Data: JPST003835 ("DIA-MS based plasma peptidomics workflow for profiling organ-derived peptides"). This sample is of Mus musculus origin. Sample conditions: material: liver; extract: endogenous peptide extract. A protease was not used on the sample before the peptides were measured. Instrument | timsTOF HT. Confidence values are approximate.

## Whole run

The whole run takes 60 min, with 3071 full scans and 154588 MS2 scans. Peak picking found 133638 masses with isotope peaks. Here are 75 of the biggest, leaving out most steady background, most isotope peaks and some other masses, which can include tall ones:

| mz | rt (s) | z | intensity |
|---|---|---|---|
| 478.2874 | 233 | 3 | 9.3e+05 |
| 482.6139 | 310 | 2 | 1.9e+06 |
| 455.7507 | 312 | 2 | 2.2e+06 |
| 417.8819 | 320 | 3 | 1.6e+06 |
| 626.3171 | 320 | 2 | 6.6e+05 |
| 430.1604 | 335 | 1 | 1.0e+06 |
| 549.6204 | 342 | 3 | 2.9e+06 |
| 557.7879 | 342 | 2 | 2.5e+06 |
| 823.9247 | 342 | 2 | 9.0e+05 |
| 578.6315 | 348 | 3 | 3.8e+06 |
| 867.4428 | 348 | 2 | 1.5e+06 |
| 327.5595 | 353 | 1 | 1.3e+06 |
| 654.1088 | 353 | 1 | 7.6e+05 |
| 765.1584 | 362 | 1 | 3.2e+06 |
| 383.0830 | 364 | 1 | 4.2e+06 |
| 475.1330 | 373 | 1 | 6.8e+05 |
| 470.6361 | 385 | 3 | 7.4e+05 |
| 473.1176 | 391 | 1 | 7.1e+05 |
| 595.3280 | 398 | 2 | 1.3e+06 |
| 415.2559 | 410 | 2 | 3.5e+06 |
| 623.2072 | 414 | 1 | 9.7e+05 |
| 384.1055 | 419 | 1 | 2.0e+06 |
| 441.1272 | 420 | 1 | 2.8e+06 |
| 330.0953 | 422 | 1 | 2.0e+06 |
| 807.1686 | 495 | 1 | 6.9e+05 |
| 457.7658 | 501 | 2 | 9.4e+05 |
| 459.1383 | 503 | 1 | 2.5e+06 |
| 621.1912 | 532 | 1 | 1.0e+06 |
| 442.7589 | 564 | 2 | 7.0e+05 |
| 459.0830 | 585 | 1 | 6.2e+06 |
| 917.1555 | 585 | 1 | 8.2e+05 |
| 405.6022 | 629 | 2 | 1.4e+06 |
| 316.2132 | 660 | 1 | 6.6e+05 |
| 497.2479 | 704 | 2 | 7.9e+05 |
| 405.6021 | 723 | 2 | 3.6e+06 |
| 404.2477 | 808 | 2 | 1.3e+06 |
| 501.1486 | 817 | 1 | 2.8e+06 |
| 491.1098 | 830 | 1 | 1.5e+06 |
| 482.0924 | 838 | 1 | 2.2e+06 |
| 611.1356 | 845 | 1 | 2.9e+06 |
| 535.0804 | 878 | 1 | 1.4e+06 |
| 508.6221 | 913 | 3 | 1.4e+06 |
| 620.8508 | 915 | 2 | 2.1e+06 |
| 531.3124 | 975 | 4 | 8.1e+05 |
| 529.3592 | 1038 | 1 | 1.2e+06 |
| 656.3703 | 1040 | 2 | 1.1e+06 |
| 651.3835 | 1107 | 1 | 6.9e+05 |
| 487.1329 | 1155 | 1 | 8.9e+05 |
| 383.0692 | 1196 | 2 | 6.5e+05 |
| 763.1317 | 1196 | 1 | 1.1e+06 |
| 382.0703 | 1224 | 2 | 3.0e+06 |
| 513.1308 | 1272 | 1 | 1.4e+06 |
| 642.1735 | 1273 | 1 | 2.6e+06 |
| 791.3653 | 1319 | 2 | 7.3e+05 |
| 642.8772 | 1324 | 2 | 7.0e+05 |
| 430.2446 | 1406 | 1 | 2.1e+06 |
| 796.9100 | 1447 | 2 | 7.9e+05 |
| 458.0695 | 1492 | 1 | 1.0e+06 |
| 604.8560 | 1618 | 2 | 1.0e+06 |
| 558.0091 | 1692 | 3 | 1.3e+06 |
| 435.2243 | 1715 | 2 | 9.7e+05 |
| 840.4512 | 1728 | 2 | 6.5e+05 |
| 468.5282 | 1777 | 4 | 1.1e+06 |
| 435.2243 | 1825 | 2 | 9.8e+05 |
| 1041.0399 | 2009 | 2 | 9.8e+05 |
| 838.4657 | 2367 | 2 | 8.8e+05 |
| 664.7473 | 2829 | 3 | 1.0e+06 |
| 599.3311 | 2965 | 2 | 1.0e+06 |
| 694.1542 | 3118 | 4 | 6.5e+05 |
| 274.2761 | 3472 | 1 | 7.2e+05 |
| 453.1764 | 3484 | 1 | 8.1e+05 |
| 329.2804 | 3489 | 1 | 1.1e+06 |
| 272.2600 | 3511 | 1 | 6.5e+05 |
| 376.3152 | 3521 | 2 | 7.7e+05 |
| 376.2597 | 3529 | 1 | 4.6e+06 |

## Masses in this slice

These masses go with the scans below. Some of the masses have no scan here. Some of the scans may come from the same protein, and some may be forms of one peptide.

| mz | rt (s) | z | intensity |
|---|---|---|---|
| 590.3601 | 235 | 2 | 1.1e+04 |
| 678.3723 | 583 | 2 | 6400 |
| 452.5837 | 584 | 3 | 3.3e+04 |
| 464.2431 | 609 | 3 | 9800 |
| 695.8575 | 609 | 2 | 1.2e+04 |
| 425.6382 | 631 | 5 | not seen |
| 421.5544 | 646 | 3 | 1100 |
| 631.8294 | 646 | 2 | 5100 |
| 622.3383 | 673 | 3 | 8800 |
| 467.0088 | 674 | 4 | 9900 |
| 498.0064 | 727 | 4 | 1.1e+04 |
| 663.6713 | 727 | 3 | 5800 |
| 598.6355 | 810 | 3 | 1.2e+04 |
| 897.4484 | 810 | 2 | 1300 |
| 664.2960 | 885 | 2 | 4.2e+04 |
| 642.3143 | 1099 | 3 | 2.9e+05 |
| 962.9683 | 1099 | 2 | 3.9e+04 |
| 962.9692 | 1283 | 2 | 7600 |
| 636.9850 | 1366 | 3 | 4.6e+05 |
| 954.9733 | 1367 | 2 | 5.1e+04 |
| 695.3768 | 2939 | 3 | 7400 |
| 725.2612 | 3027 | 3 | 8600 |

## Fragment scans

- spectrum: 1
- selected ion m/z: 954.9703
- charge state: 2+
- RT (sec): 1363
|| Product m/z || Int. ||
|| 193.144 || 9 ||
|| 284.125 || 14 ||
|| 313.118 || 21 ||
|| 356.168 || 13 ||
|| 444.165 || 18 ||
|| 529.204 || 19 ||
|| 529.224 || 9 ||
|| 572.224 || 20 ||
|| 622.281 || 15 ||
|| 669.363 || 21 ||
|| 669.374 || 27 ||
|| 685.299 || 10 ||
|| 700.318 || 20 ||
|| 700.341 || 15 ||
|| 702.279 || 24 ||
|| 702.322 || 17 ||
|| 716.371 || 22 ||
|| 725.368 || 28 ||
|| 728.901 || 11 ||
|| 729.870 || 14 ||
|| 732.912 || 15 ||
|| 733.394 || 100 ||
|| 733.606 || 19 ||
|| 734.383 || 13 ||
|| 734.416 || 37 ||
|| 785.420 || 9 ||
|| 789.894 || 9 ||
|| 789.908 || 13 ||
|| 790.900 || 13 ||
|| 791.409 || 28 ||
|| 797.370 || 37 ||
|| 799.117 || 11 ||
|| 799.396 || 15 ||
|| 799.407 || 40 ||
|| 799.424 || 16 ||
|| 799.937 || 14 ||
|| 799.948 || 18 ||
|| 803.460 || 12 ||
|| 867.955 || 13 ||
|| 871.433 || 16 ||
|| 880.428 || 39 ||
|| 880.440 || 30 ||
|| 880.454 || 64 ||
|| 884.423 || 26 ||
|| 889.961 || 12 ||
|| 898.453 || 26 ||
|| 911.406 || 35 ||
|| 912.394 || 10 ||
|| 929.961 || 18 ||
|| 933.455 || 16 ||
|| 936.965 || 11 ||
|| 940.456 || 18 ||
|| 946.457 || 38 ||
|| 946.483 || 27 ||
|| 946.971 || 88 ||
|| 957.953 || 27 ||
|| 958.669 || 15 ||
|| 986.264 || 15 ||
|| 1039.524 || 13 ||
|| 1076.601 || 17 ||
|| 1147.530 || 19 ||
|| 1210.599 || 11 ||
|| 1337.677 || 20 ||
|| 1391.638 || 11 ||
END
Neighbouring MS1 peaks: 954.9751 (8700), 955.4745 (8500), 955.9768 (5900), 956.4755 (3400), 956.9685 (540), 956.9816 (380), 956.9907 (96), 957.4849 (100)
Candidates:
- [Acetyl]-ATSASSHLNKGIKQMYM | very strong, 99%
Source protein: Glutamine synthetase (Glul, P15105)
Explained peaks:
| m/z | ion |
|---|---|
| 284.125 | b3-H2O |
| 313.118 | y2 |
| 444.165 | y3 |
| 529.224 | b6-H2O |
| 572.224 | y4 |
| 669.363 | b13^2 |
| 700.318 | y5 |
| 716.371 | y12-H2O^2 |
| 725.368 | y12^2 |
| 733.394 | b14^2 |
| 789.908 | b15-H2O^2 |
| 797.370 | b8 |
| 871.433 | b16-H2O^2 |
| 880.440 | b16^2 |
| 898.453 | y16^2 |
| 911.406 | b9 |
| 946.457 | p-NH3^2 |
| 1039.524 | b10 |

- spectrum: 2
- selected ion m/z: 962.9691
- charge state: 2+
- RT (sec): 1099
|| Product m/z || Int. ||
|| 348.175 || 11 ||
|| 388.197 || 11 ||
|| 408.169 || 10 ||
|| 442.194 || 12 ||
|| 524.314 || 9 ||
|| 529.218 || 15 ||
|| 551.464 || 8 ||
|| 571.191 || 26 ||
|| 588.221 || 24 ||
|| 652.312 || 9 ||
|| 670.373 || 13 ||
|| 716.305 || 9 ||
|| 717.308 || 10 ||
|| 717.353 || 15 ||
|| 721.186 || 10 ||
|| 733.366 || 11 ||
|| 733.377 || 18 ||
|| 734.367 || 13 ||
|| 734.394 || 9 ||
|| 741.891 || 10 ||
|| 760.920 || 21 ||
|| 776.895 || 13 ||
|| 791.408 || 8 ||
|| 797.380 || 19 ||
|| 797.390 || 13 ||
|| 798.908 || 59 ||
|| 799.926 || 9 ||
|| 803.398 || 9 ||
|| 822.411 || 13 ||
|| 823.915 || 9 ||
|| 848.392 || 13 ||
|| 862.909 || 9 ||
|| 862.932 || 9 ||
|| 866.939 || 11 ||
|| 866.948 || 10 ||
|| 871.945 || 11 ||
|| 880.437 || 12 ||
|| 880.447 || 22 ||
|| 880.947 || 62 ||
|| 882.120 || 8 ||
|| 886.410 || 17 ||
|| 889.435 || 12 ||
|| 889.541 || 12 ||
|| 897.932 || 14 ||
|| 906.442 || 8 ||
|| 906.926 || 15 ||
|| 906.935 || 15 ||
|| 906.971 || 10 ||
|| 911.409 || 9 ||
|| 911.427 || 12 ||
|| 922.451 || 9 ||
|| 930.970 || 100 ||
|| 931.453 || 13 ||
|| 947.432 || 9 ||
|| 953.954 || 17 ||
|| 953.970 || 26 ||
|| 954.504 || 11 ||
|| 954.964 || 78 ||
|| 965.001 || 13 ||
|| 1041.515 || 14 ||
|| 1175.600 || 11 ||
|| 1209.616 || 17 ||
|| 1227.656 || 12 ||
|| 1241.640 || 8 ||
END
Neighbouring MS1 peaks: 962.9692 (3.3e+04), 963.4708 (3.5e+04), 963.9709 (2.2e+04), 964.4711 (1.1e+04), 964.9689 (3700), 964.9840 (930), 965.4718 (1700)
Against scan 1, the neutral mass is about 16.00 Da heavier. Recurring here: scan 1's b8, b9 and b16^2. Shifted by that mass, divided by the ion's charge: scan 1's y4 to 588.221, y5 to 716.305, y12^2 to 733.366, y16^2 to 906.442.
Candidates:
- [Acetyl]-ATSASSHLNKGIKQMYM[Oxidation] | very strong, 99%
Source protein: Glutamine synthetase (Glul, P15105)
Explained peaks:
| m/z | ion |
|---|---|
| 442.194 | b5-H2O |
| 529.218 | b6-H2O |
| 571.191 | y4-NH3 |
| 588.221 | y4 |
| 652.312 | y5-CH4SO |
| 716.305 | y5 |
| 733.366 | y12^2 |
| 776.895 | y13^2 |
| 797.380 | b8 |
| 798.908 | b15^2 |
| 803.398 | y14-H2O^2 |
| 871.945 | b16-NH3^2 |
| 880.447 | b16^2 |
| 886.410 | y7 |
| 897.932 | y16-NH3^2 |
| 906.442 | y16^2 |
| 911.427 | b9 |
| 930.970 | p-CH4SO^2 |
| 953.954 | p-H2O^2 |
| 1209.616 | b12 |
| 1241.640 | y10 |

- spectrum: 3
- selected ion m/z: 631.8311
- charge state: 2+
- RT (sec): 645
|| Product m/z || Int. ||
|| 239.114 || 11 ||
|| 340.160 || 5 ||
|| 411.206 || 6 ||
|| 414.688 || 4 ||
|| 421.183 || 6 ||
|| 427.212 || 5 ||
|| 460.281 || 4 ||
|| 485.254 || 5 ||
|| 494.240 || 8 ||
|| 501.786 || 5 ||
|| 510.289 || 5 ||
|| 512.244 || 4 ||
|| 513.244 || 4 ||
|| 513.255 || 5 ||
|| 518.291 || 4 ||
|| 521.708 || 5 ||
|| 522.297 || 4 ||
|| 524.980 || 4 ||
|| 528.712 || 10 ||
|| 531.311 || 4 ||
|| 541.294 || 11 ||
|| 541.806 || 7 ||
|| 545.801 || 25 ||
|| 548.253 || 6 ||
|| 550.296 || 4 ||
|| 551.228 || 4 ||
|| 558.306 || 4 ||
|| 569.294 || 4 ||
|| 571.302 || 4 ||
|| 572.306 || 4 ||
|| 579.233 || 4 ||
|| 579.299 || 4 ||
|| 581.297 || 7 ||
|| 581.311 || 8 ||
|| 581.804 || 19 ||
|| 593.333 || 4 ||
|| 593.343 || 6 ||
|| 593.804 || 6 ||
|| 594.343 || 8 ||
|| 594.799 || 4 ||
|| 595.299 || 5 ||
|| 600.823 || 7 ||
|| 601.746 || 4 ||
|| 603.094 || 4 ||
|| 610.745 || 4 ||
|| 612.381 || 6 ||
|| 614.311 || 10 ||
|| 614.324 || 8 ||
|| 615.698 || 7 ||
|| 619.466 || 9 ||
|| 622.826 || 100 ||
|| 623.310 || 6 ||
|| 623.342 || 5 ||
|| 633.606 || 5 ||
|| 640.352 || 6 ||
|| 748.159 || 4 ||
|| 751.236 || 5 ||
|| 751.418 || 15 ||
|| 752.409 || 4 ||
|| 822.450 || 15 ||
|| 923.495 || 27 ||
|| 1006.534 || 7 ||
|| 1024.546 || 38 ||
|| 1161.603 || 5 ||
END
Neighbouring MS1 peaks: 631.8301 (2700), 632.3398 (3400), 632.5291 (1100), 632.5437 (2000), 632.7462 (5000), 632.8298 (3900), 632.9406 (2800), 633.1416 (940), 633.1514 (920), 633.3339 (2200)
Candidates:
- THTTAASARALY | very strong, 99%
Source protein: Phenylalanine--tRNA ligase alpha subunit (Farsa, Q8C0C7)
Explained peaks:
| m/z | ion |
|---|---|
| 239.114 | b2 |
| 340.160 | b3 |
| 494.240 | b5-H2O |
| 512.244 | b5 |
| 522.297 | y4 |
| 541.294 | b11^2 |
| 572.306 | y11-H2O^2 |
| 581.311 | y11^2 |
| 593.343 | y5 |
| 622.826 | p-H2O^2 |
| 623.310 | p-NH3^2 |
| 751.418 | y7 |
| 822.450 | y8 |
| 923.495 | y9 |
| 1006.534 | y10-H2O |
| 1024.546 | y10 |
| 1161.603 | y11 |

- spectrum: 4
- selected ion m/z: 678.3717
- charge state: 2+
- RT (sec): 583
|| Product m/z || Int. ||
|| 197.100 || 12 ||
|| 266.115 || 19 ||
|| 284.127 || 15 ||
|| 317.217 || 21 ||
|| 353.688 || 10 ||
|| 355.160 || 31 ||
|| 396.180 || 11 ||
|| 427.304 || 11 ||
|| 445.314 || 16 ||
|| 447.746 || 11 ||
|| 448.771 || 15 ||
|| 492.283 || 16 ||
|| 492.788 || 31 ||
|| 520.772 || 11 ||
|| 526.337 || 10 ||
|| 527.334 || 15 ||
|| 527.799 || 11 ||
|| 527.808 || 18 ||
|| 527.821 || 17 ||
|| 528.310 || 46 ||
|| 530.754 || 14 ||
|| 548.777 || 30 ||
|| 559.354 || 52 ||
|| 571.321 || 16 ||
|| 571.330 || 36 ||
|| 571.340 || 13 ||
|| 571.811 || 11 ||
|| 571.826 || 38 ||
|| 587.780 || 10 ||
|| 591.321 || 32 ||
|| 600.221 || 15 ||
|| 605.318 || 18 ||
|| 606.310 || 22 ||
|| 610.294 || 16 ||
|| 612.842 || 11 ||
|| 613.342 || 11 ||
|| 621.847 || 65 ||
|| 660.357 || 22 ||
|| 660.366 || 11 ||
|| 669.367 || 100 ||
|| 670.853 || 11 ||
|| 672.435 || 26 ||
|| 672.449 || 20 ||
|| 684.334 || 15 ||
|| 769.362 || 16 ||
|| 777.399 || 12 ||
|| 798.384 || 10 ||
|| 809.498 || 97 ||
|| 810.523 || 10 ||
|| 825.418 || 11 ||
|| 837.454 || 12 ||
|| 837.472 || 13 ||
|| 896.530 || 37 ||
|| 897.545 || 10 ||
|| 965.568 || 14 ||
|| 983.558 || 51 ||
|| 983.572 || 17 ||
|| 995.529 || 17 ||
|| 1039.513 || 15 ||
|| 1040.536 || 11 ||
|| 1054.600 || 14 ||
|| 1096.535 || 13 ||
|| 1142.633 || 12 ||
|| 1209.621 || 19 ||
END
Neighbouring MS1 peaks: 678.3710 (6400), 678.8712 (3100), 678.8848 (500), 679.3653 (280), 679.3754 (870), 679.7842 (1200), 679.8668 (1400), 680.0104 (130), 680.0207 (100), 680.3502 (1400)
Compared with scan 1, this peptide measures about 553.20 Da lighter. The peaks in common include scan 1's b10. Moved by the same mass, divided by the ion's charge: scan 1's y12^2 to 448.771 (y8^2 here), y16^2 to 621.847 (y12^2 here).
Candidates:
- [Acetyl]-ATSASSHLNKGIK | very strong, 99%
Source protein: Glutamine synthetase (Glul, P15105)
Explained peaks:
| m/z | ion |
|---|---|
| 284.127 | b3-H2O |
| 317.217 | y3 |
| 355.160 | b4-H2O |
| 427.304 | y4-H2O |
| 445.314 | y4 |
| 448.771 | y8^2 |
| 492.283 | y9^2 |
| 527.808 | y10^2 |
| 548.777 | b11^2 |
| 559.354 | y5 |
| 571.321 | y11^2 |
| 605.318 | b12^2 |
| 612.842 | y12-H2O^2 |
| 613.342 | y12-H2O^2 isotope |
| 621.847 | y12^2 |
| 669.367 | p-H2O^2 |
| 672.435 | y6 |
| 809.498 | y7 |
| 896.530 | y8 |
| 965.568 | y9-H2O |
| 983.558 | y9 |
| 1039.513 | b10 |
| 1054.600 | y10 |
| 1096.535 | b11 |
| 1209.621 | b12 |

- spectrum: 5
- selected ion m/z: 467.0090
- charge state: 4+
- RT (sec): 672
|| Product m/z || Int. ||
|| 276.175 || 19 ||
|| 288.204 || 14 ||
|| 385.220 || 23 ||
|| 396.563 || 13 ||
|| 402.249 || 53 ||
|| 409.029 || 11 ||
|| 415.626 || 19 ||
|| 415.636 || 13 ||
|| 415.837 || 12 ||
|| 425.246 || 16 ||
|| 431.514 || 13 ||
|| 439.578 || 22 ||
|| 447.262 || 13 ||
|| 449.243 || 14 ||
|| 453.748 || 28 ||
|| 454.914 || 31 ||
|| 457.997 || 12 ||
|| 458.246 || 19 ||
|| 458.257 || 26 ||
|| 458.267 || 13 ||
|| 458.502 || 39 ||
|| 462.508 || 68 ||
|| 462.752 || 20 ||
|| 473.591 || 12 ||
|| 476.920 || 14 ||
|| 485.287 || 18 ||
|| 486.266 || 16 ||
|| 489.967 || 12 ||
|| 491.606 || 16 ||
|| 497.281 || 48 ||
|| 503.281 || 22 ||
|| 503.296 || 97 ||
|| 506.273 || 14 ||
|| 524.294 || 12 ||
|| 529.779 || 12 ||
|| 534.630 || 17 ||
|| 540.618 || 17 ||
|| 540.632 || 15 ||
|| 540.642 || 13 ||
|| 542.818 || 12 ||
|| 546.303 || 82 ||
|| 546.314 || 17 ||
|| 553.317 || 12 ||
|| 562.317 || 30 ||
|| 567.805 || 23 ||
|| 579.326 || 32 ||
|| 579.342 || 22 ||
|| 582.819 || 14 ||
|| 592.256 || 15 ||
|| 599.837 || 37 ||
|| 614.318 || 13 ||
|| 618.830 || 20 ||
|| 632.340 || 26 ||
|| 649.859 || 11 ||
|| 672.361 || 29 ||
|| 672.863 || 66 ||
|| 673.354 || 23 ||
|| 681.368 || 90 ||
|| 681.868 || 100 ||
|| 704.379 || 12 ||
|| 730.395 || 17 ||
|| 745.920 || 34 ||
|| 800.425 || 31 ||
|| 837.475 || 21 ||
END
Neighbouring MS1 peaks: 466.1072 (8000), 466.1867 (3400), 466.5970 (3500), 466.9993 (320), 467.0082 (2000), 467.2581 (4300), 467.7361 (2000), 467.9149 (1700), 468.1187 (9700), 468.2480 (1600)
Candidates:
- EVFKYNRKPAETNLR | very strong, 99%
Source protein: Glutamine synthetase (Glul, P15105)
Explained peaks:
| m/z | ion |
|---|---|
| 288.204 | y2 |
| 385.220 | y3-NH3 |
| 402.249 | y3 |
| 454.914 | b11^3 |
| 462.508 | p-H2O^4 |
| 462.752 | p-NH3^4 |
| 485.287 | y4-H2O |
| 486.266 | b4-H2O |
| 497.281 | y12^3 |
| 503.296 | y4 |
| 524.294 | b8-H2O^2 |
| 542.818 | y9^2 |
| 546.303 | y13^3 |
| 579.326 | y14^3 |
| 599.837 | y10^2 |
| 632.340 | y5 |
| 672.361 | y11-H2O^2 |
| 672.863 | b11-H2O^2 |
| 673.354 | b11-NH3^2 |
| 681.368 | y11^2 |
| 681.868 | b11^2 |
| 800.425 | y7 |

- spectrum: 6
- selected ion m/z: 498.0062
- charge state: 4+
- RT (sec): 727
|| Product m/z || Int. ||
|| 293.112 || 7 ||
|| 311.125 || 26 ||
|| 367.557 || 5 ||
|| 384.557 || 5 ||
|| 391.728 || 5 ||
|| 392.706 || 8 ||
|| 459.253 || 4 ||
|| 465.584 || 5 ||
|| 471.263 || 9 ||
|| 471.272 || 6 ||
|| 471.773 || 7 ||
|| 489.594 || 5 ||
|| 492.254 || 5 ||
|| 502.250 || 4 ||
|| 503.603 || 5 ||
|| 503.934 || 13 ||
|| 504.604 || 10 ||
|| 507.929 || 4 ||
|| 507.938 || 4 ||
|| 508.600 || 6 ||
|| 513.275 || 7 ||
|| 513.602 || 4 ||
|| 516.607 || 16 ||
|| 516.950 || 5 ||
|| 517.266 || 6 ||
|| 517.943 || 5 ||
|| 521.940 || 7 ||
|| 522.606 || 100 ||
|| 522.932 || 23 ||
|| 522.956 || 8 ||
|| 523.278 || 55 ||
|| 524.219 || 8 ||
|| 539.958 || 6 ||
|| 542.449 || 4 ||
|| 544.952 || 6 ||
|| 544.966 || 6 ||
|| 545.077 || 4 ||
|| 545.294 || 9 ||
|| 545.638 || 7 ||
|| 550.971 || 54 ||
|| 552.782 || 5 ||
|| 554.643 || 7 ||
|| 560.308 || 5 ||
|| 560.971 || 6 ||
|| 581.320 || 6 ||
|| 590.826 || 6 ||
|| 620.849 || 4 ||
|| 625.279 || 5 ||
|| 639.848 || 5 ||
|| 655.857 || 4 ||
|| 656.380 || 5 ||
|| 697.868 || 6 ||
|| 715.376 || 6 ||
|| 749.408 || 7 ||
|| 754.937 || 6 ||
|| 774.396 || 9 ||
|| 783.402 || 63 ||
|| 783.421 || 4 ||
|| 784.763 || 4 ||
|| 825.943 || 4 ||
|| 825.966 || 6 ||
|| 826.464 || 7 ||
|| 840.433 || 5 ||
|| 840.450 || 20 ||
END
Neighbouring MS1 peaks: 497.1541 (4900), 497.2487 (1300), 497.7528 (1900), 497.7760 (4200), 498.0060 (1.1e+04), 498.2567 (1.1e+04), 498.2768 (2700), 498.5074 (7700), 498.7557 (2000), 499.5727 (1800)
Candidates:
- HSKTRAFITHGGTNGIYE | strong, 90%
Source protein: UDP-glucuronosyltransferase (Ugt2b34, Q8K154)
Explained peaks:
| m/z | ion |
|---|---|
| 293.112 | y2-H2O |
| 311.125 | y2 |
| 465.584 | b13^3 |
| 471.272 | b8^2 |
| 471.773 | b8^2 isotope |
| 503.603 | b14^3 |
| 513.275 | b9-NH3^2 |
| 522.606 | b15^3 |
| 560.308 | b16^3 |
| 581.320 | b10-H2O^2 |
| 697.868 | b13^2 |
| 774.396 | b15-H2O^2 |
| 783.402 | b15^2 |

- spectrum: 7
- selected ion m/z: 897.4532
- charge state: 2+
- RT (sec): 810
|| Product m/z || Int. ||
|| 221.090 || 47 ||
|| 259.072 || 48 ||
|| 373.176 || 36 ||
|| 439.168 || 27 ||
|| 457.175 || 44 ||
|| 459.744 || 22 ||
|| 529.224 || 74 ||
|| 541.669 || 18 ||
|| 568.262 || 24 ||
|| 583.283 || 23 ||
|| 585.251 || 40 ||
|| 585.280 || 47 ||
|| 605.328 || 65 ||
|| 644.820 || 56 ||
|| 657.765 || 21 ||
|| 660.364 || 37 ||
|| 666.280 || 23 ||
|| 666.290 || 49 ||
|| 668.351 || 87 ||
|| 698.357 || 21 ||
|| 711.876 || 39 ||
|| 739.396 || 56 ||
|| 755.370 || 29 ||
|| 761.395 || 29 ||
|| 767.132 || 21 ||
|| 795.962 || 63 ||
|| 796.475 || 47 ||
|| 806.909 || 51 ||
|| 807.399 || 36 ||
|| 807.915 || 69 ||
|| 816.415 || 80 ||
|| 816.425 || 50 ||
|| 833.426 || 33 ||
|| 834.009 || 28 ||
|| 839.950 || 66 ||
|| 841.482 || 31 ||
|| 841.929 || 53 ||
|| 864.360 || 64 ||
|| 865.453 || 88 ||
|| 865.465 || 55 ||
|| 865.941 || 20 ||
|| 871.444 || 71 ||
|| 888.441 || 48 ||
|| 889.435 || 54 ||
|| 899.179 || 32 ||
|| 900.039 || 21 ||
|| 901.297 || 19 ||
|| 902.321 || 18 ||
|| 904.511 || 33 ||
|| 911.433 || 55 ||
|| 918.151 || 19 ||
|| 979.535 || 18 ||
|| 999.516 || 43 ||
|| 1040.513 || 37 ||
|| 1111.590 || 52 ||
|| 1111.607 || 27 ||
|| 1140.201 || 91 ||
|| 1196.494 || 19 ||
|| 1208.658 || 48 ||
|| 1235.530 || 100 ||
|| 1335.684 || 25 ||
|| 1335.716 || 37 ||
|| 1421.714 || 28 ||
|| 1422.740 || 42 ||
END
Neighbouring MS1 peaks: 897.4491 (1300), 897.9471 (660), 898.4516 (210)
Against scan 2, this peptide measures about 131.03 Da lighter. Shared peaks include that scan's b9. Moved by the same mass: that scan's y5 to 585.280 (y4 here), y7 to 755.370 (y6 here).
Candidates:
- [Acetyl]-ATSASSHLNKGIKQM[Oxidation]Y | strong, 90%
Source protein: Glutamine synthetase (Glul, P15105)
Explained peaks:
| m/z | ion |
|---|---|
| 373.176 | b4 |
| 439.168 | y3-H2O |
| 457.175 | y3 |
| 529.224 | b6-H2O |
| 585.280 | y4 |
| 660.364 | b13-H2O^2 |
| 666.280 | b7-H2O |
| 698.357 | y5 |
| 755.370 | y6 |
| 806.909 | b15^2 |
| 865.453 | p-CH4SO^2 |
| 888.441 | p-H2O^2 |
| 911.433 | b9 |
| 1421.714 | y12 |

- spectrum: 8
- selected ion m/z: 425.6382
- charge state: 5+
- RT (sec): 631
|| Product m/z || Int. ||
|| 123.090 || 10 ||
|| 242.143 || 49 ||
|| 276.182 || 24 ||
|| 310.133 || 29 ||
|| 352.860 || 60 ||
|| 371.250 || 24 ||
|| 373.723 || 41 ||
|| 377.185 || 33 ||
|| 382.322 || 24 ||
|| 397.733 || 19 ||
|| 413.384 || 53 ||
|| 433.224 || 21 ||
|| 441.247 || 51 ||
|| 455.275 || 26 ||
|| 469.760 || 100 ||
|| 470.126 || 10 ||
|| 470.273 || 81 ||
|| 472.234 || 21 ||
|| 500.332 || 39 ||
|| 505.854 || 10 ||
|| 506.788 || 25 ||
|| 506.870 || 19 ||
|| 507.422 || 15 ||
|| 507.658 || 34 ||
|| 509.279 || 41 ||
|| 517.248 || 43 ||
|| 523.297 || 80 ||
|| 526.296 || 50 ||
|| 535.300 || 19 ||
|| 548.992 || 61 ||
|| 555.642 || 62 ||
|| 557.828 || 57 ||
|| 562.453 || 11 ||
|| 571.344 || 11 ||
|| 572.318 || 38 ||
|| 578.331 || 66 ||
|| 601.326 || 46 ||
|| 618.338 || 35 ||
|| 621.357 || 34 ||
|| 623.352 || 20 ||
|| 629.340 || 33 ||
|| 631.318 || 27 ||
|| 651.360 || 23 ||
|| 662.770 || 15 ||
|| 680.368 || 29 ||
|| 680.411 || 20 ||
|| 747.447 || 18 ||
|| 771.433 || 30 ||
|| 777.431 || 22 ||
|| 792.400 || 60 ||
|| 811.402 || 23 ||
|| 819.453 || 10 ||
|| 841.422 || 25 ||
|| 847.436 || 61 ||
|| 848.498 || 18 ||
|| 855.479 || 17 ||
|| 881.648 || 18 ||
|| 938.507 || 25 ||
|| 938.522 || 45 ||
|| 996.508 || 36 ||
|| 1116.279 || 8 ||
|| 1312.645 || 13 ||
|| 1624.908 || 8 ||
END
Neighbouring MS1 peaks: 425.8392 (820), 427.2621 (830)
Candidates:
- RFEGKKPETLGSNTRLYK | strong, 90%
Source protein: UDP-glucuronosyltransferase (Ugt2b34, Q8K154)
Explained peaks:
| m/z | ion |
|---|---|
| 276.182 | a2 |
| 373.723 | b6^2 |
| 397.733 | y6^2 |
| 433.224 | b3 |
| 441.247 | y7^2 |
| 469.760 | y8^2 |
| 472.234 | b4-H2O |
| 526.296 | y9^2 |
| 618.338 | b5 |
| 680.411 | y5 |
| 777.431 | y6-NH3 |
| 938.507 | y8 |

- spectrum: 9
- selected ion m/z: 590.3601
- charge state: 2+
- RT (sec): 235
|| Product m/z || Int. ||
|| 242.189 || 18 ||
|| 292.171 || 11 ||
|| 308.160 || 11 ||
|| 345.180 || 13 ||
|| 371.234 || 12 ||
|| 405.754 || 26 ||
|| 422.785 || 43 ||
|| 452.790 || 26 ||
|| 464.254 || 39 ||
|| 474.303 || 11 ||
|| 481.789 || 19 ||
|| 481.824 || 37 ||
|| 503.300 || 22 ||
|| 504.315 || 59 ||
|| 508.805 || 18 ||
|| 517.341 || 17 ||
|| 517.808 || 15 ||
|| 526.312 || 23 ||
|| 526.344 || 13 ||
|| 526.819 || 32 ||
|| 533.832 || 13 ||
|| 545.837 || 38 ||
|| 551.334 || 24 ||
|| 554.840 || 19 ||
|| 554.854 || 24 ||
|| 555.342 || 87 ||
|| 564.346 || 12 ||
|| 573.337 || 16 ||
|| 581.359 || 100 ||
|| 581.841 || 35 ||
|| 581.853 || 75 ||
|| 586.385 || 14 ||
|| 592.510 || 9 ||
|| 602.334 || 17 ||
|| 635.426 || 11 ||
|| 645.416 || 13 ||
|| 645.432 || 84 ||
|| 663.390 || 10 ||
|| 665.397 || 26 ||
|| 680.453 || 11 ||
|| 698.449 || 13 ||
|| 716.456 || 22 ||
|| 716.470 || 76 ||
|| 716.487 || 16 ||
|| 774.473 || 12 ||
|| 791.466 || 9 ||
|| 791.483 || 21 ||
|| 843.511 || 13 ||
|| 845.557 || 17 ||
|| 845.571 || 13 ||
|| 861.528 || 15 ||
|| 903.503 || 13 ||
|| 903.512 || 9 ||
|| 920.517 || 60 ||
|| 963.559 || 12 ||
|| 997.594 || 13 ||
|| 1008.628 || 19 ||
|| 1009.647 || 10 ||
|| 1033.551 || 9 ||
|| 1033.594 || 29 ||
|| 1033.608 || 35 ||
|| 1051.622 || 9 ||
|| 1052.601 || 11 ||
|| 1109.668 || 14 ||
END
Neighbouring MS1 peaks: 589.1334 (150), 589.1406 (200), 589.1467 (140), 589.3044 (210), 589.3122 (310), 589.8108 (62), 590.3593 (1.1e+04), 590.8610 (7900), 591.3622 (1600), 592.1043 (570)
Candidates:
- ATYKAKKEIK | very strong, 99%
Source protein: Growth arrest-specific protein 2 (Gas2, P11862)
Explained peaks:
| m/z | ion |
|---|---|
| 242.189 | y2-H2O |
| 308.160 | a3 |
| 371.234 | y3-H2O |
| 422.785 | y7^2 |
| 464.254 | b4 |
| 504.315 | y8^2 |
| 517.341 | y4 |
| 545.837 | y9-H2O^2 |
| 554.840 | y9^2 |
| 581.359 | p-H2O^2 |
| 581.841 | p-NH3^2 |
| 645.432 | y5 |
| 663.390 | b6 |
| 698.449 | y6-H2O |
| 716.470 | y6 |
| 791.483 | b7 |
| 903.503 | b8-NH3 |
| 920.517 | b8 |
| 1033.608 | b9 |

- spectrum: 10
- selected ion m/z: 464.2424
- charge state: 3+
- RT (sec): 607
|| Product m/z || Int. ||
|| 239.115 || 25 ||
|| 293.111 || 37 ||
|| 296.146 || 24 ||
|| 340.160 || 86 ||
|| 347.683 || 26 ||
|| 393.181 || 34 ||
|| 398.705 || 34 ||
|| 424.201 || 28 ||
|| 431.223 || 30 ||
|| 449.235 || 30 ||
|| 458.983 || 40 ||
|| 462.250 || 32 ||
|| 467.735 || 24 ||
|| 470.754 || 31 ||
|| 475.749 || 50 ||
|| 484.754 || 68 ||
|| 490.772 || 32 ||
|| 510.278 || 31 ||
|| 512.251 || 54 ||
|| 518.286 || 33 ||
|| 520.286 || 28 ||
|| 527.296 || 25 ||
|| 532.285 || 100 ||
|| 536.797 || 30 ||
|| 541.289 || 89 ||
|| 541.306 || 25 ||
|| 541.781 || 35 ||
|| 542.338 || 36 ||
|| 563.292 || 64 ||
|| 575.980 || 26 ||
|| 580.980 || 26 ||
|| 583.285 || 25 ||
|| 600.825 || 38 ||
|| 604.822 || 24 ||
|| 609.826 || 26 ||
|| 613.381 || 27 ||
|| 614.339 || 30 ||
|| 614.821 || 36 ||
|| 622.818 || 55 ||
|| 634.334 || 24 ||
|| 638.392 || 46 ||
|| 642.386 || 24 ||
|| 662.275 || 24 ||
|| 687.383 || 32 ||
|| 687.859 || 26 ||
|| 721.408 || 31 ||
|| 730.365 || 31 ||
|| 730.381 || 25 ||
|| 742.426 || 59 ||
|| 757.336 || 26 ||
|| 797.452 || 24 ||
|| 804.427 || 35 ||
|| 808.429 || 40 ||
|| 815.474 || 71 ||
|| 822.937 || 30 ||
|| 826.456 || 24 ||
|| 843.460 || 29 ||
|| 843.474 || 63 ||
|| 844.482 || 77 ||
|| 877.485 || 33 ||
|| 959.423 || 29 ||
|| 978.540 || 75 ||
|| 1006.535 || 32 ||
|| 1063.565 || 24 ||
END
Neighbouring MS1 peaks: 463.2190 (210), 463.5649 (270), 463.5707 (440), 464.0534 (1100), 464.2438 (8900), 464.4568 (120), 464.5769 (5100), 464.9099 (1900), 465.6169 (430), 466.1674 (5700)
Relative to scan 3, this peptide measures about 128.06 Da heavier. The peaks in common include that scan's b2, b3, b5 and b11^2. Shifted by that mass: that scan's y5 to 721.408 (y6 here).
Candidates:
- THTTAASARALYQ | very strong, 99%
Source protein: Phenylalanine--tRNA ligase alpha subunit (Farsa, Q8C0C7)
Explained peaks:
| m/z | ion |
|---|---|
| 239.115 | b2 |
| 293.111 | y2-NH3 |
| 340.160 | b3 |
| 449.235 | b9^2 |
| 475.749 | y9^2 |
| 484.754 | b10^2 |
| 512.251 | b5 |
| 532.285 | b11-H2O^2 |
| 541.289 | b11^2 |
| 583.285 | b6 |
| 622.818 | b12^2 |
| 721.408 | y6 |
| 808.429 | y7 |
| 1063.565 | b11-H2O |

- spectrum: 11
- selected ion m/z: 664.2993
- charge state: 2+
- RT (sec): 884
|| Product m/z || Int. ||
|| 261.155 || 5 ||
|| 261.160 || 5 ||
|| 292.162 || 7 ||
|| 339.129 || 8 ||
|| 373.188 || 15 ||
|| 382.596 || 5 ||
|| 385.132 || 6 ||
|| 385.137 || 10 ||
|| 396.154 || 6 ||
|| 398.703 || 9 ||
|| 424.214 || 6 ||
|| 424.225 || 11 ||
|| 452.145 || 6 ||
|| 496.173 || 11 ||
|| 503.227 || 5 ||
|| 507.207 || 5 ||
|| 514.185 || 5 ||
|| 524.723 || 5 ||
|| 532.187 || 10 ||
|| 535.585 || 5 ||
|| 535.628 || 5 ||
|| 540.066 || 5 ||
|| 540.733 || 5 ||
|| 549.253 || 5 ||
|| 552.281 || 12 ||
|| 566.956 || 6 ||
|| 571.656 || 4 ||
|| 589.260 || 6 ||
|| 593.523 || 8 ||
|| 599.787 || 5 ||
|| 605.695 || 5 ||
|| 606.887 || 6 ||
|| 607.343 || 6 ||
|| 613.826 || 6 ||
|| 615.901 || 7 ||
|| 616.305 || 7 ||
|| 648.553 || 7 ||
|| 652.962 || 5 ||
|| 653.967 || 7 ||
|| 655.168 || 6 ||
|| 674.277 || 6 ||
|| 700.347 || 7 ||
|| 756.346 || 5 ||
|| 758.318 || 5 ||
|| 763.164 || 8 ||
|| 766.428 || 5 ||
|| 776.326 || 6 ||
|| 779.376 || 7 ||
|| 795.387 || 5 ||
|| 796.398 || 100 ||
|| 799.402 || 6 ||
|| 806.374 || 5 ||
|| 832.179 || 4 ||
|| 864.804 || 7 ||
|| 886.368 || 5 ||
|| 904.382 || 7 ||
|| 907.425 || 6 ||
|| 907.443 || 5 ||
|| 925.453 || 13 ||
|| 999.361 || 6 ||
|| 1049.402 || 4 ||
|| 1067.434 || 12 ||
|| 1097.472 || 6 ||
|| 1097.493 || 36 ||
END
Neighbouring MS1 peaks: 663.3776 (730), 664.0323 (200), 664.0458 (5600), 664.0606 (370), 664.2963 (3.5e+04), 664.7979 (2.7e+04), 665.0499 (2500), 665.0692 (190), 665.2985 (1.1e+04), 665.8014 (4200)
Candidates:
- ETGDEPFQYKN | very strong, 99%
Source protein: Glutamine synthetase (Glul, P15105)
Explained peaks:
| m/z | ion |
|---|---|
| 261.155 | y2 |
| 373.188 | internal PFQ |
| 385.137 | b4-H2O |
| 398.703 | y6^2 |
| 424.214 | y3 |
| 514.185 | b5-H2O |
| 532.187 | b5 |
| 540.733 | y9-NH3^2 |
| 549.253 | y9^2 |
| 552.281 | y4 |
| 589.260 | b10-H2O^2 |
| 779.376 | y6-NH3 |
| 796.398 | y6 |
| 886.368 | b8-H2O |
| 904.382 | b8 |
| 907.425 | y7-H2O |
| 925.453 | y7 |
| 1049.402 | b9-H2O |
| 1067.434 | b9 |
| 1097.493 | y9 |

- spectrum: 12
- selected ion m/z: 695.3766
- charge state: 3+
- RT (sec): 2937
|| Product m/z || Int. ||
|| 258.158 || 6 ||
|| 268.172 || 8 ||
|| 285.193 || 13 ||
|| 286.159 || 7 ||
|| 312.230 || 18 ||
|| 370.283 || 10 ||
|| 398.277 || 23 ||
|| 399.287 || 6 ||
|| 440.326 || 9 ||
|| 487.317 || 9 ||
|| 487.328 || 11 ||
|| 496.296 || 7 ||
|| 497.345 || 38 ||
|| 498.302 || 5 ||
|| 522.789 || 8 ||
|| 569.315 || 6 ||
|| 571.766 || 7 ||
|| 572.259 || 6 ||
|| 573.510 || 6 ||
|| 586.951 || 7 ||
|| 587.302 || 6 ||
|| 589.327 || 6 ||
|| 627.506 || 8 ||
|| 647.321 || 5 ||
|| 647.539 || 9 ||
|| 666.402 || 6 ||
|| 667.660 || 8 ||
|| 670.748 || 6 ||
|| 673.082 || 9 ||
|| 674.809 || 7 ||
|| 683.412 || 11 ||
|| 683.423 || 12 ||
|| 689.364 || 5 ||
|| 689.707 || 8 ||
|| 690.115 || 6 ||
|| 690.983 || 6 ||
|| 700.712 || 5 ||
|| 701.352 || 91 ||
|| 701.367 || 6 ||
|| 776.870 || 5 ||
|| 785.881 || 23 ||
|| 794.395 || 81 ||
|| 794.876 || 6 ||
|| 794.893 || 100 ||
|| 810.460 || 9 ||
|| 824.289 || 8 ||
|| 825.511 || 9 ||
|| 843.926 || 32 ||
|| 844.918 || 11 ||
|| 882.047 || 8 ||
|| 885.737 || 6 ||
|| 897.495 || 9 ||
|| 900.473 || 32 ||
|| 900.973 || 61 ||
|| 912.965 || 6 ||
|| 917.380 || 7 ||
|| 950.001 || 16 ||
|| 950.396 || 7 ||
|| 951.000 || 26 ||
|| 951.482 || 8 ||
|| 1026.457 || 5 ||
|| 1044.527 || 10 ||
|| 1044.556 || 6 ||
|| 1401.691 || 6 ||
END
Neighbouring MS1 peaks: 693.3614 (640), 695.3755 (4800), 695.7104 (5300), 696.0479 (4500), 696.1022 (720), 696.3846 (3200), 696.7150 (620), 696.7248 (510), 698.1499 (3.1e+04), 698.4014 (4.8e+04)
Candidates:
- GKVLVWPMEFSHWLNLK | very strong, 99%
Source protein: UDP-glucuronosyltransferase (Ugt2b34, Q8K154)
Explained peaks:
| m/z | ion |
|---|---|
| 285.193 | b3 |
| 312.230 | internal VLV |
| 370.283 | a4 |
| 398.277 | b4 |
| 440.326 | internal KVLV |
| 487.328 | y4 |
| 497.345 | b5 |
| 522.789 | y8^2 |
| 587.302 | y9^2 |
| 666.402 | b6-NH3 |
| 683.423 | b6 |
| 689.364 | p-H2O^3 |
| 689.707 | p-NH3^3 |
| 701.352 | y11^2 |
| 785.881 | y12-NH3^2 |
| 794.395 | y12^2 |
| 794.893 | y12^2 isotope |
| 810.460 | y6 |
| 843.926 | y13^2 |
| 897.495 | y7 |
| 900.473 | y14^2 |
| 900.973 | y14^2 isotope |
| 912.965 | b15^2 |
| 950.001 | y15^2 |
| 1044.556 | y8 |
| 1401.691 | y11 |

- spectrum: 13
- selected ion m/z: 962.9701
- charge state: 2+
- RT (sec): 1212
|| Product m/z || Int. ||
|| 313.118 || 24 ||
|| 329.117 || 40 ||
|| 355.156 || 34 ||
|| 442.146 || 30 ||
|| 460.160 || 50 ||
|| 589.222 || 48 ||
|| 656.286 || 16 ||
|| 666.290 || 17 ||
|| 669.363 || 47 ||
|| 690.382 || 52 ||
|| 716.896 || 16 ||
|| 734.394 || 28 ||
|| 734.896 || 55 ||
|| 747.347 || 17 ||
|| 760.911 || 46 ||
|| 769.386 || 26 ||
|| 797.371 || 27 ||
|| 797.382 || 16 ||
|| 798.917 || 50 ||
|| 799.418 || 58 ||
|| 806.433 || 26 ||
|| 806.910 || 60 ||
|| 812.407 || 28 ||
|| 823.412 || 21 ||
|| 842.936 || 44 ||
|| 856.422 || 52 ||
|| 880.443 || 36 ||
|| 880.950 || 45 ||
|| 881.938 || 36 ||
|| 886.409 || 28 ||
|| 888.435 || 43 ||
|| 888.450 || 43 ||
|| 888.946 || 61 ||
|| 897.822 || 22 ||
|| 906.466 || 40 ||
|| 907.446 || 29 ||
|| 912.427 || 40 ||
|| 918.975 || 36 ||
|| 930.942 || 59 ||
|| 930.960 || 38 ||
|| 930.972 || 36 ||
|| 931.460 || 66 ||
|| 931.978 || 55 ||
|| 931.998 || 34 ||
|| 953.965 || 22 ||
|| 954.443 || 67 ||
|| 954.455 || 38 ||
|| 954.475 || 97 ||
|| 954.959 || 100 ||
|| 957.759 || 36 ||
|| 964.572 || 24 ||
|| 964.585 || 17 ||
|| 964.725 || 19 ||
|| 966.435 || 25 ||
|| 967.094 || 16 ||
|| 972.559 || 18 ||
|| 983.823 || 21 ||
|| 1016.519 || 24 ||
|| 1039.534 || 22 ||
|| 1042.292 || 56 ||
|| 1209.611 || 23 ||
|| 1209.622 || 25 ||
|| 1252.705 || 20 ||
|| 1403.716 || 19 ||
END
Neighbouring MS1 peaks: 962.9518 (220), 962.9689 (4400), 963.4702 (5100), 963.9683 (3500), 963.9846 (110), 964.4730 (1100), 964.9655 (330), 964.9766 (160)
Same precursor as scan 2, but 2 min later. Recurring here: that scan's b8, b12, b15^2, b16^2 and y7.
Candidates:
- [Acetyl]-ATSASSHLNKGIKQMYM[Oxidation] | moderate, 70%
- [Acetyl]-ATSASSHLNKGIKQM[Oxidation]YM | very weak, 30%
Source protein: Glutamine synthetase (Glul, P15105)
Explained peaks (best match):
| m/z | ion |
|---|---|
| 329.117 | y2 |
| 355.156 | b4-H2O |
| 442.146 | y3-H2O |
| 460.160 | y3 |
| 666.290 | b7-H2O |
| 669.363 | b13^2 |
| 769.386 | a8 |
| 797.382 | b8 |
| 798.917 | b15^2 |
| 799.418 | b15^2 isotope |
| 812.407 | y14^2 |
| 880.443 | b16^2 |
| 880.950 | b16^2 isotope |
| 886.409 | y7 |
| 930.972 | p-CH4SO^2 |
| 953.965 | p-H2O^2 |
| 954.455 | p-NH3^2 |
| 1039.534 | b10 |
| 1209.622 | b12 |

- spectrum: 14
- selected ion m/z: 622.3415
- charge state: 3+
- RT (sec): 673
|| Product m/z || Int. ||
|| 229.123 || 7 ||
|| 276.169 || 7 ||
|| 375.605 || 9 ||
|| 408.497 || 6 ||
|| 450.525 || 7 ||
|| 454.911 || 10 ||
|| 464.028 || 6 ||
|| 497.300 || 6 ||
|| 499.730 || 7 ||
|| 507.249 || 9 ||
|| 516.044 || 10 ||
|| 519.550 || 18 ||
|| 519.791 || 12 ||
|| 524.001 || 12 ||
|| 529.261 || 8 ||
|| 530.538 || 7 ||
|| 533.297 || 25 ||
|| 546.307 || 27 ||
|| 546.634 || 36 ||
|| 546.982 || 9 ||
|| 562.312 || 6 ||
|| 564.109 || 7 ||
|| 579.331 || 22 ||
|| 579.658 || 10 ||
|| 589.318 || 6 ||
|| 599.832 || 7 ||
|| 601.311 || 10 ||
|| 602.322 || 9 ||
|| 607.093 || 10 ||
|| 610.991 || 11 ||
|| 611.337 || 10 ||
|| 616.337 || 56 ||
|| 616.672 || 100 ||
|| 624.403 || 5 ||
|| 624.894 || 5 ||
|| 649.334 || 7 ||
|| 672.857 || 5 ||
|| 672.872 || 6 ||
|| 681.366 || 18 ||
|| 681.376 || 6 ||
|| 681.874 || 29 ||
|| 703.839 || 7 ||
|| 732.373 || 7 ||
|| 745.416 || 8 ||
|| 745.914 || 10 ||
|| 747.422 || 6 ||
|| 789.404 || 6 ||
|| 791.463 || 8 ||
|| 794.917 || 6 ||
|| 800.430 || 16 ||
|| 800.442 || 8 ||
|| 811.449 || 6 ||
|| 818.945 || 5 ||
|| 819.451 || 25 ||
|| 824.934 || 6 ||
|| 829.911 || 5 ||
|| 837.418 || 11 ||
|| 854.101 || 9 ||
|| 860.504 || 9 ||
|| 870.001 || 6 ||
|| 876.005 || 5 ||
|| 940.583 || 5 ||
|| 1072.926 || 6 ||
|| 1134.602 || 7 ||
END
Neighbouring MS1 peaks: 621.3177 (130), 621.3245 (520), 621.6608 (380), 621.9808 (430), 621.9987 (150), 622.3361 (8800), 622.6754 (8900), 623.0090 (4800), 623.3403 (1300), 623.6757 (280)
Same neutral mass as scan 5, at another charge and at about the same time. Recurring here: scan 5's b11^2, y7, y10^2 and y11^2.
Candidates:
- EVFKYNRKPAETNLR | very strong, 99%
Source protein: Glutamine synthetase (Glul, P15105)
Explained peaks:
| m/z | ion |
|---|---|
| 533.297 | b8^2 |
| 562.312 | internal KYNR |
| 599.832 | y10^2 |
| 616.337 | p-H2O^3 |
| 616.672 | p-NH3^3 |
| 649.334 | b5-H2O |
| 672.857 | b11-H2O^2 |
| 681.366 | y11^2 |
| 681.874 | b11^2 |
| 732.373 | b12^2 |
| 745.416 | y12^2 |
| 745.914 | y12^2 isotope |
| 789.404 | b13^2 |
| 800.430 | y7 |
| 818.945 | y13^2 |

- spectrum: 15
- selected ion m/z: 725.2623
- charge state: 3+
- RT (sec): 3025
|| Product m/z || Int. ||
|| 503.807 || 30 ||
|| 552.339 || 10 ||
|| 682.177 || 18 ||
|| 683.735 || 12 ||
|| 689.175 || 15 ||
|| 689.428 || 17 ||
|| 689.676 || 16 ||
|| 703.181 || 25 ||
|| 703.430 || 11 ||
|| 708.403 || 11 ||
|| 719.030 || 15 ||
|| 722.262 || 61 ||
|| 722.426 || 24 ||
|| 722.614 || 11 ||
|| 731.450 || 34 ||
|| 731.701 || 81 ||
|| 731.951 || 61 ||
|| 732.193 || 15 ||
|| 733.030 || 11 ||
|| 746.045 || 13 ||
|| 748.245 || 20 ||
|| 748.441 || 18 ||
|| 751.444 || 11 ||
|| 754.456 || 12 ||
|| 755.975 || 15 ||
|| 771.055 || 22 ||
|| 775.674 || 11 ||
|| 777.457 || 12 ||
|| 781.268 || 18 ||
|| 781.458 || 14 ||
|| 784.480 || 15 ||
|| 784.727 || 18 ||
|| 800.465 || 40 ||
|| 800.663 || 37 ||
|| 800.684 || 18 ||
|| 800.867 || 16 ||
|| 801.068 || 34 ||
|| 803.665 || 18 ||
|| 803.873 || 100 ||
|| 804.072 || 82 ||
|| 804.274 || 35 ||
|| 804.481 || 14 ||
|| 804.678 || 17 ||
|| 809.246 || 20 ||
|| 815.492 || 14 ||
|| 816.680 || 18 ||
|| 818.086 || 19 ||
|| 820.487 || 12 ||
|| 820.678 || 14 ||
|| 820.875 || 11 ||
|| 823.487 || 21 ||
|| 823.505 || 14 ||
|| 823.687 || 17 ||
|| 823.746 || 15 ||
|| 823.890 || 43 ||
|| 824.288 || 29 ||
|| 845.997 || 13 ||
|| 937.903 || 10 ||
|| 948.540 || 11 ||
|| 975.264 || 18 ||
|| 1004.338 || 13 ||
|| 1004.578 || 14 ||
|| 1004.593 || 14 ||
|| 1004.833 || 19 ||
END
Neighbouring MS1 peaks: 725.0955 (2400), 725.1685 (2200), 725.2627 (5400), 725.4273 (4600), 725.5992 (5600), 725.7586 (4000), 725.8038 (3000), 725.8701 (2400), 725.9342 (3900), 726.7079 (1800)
Candidates: no confident match

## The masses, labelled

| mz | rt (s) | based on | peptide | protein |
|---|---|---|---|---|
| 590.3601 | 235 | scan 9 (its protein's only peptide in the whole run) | ATYKAKKEIK | Gas2 (rests on one peptide) |
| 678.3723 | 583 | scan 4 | [Acetyl]-ATSASSHLNKGIK | Glul |
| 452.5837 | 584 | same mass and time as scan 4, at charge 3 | [Acetyl]-ATSASSHLNKGIK | Glul |
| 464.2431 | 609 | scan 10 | THTTAASARALYQ | Farsa |
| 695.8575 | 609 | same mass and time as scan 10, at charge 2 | THTTAASARALYQ | Farsa |
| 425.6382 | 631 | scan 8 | RFEGKKPETLGSNTRLYK | Ugt2b34 |
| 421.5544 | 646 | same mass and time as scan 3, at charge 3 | THTTAASARALY | Farsa |
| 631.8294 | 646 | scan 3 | THTTAASARALY | Farsa |
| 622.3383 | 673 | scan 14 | EVFKYNRKPAETNLR | Glul |
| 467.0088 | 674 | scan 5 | EVFKYNRKPAETNLR | Glul |
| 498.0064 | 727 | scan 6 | HSKTRAFITHGGTNGIYE | Ugt2b34 |
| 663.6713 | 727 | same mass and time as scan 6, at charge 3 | HSKTRAFITHGGTNGIYE | Ugt2b34 |
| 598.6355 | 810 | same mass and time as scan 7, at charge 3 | [Acetyl]-ATSASSHLNKGIKQM[Oxidation]Y | Glul |
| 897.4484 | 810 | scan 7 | [Acetyl]-ATSASSHLNKGIKQM[Oxidation]Y | Glul |
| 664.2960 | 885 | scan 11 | ETGDEPFQYKN | Glul |
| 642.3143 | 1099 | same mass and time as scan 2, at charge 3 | [Acetyl]-ATSASSHLNKGIKQMYM[Oxidation] | Glul |
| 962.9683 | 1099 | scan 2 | [Acetyl]-ATSASSHLNKGIKQMYM[Oxidation] | Glul |
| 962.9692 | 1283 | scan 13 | [Acetyl]-ATSASSHLNKGIKQMYM[Oxidation] (site uncertain) | Glul |
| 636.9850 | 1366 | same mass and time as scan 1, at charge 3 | [Acetyl]-ATSASSHLNKGIKQMYM | Glul |
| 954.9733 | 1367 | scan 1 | [Acetyl]-ATSASSHLNKGIKQMYM | Glul |
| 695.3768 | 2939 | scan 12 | GKVLVWPMEFSHWLNLK | Ugt2b34 |
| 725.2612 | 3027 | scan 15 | unknown | - |

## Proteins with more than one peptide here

- Scans 1, 2, 4, 5, 7, 11, 13 and 14: 5 peptides of Glutamine synthetase (Glul, P15105). These scans cover residues 2-18, 100-114 and 363-373 of its 373 residues.
- Scans 3 and 10: 2 peptides of Phenylalanine--tRNA ligase alpha subunit (Farsa, Q8C0C7). These scans cover residues 326-338 of its 508 residues.
- Scans 6, 8 and 12: 3 peptides of UDP-glucuronosyltransferase (Ugt2b34, Q8K154). These scans cover residues 26-42, 341-358 and 368-385 of its 532 residues.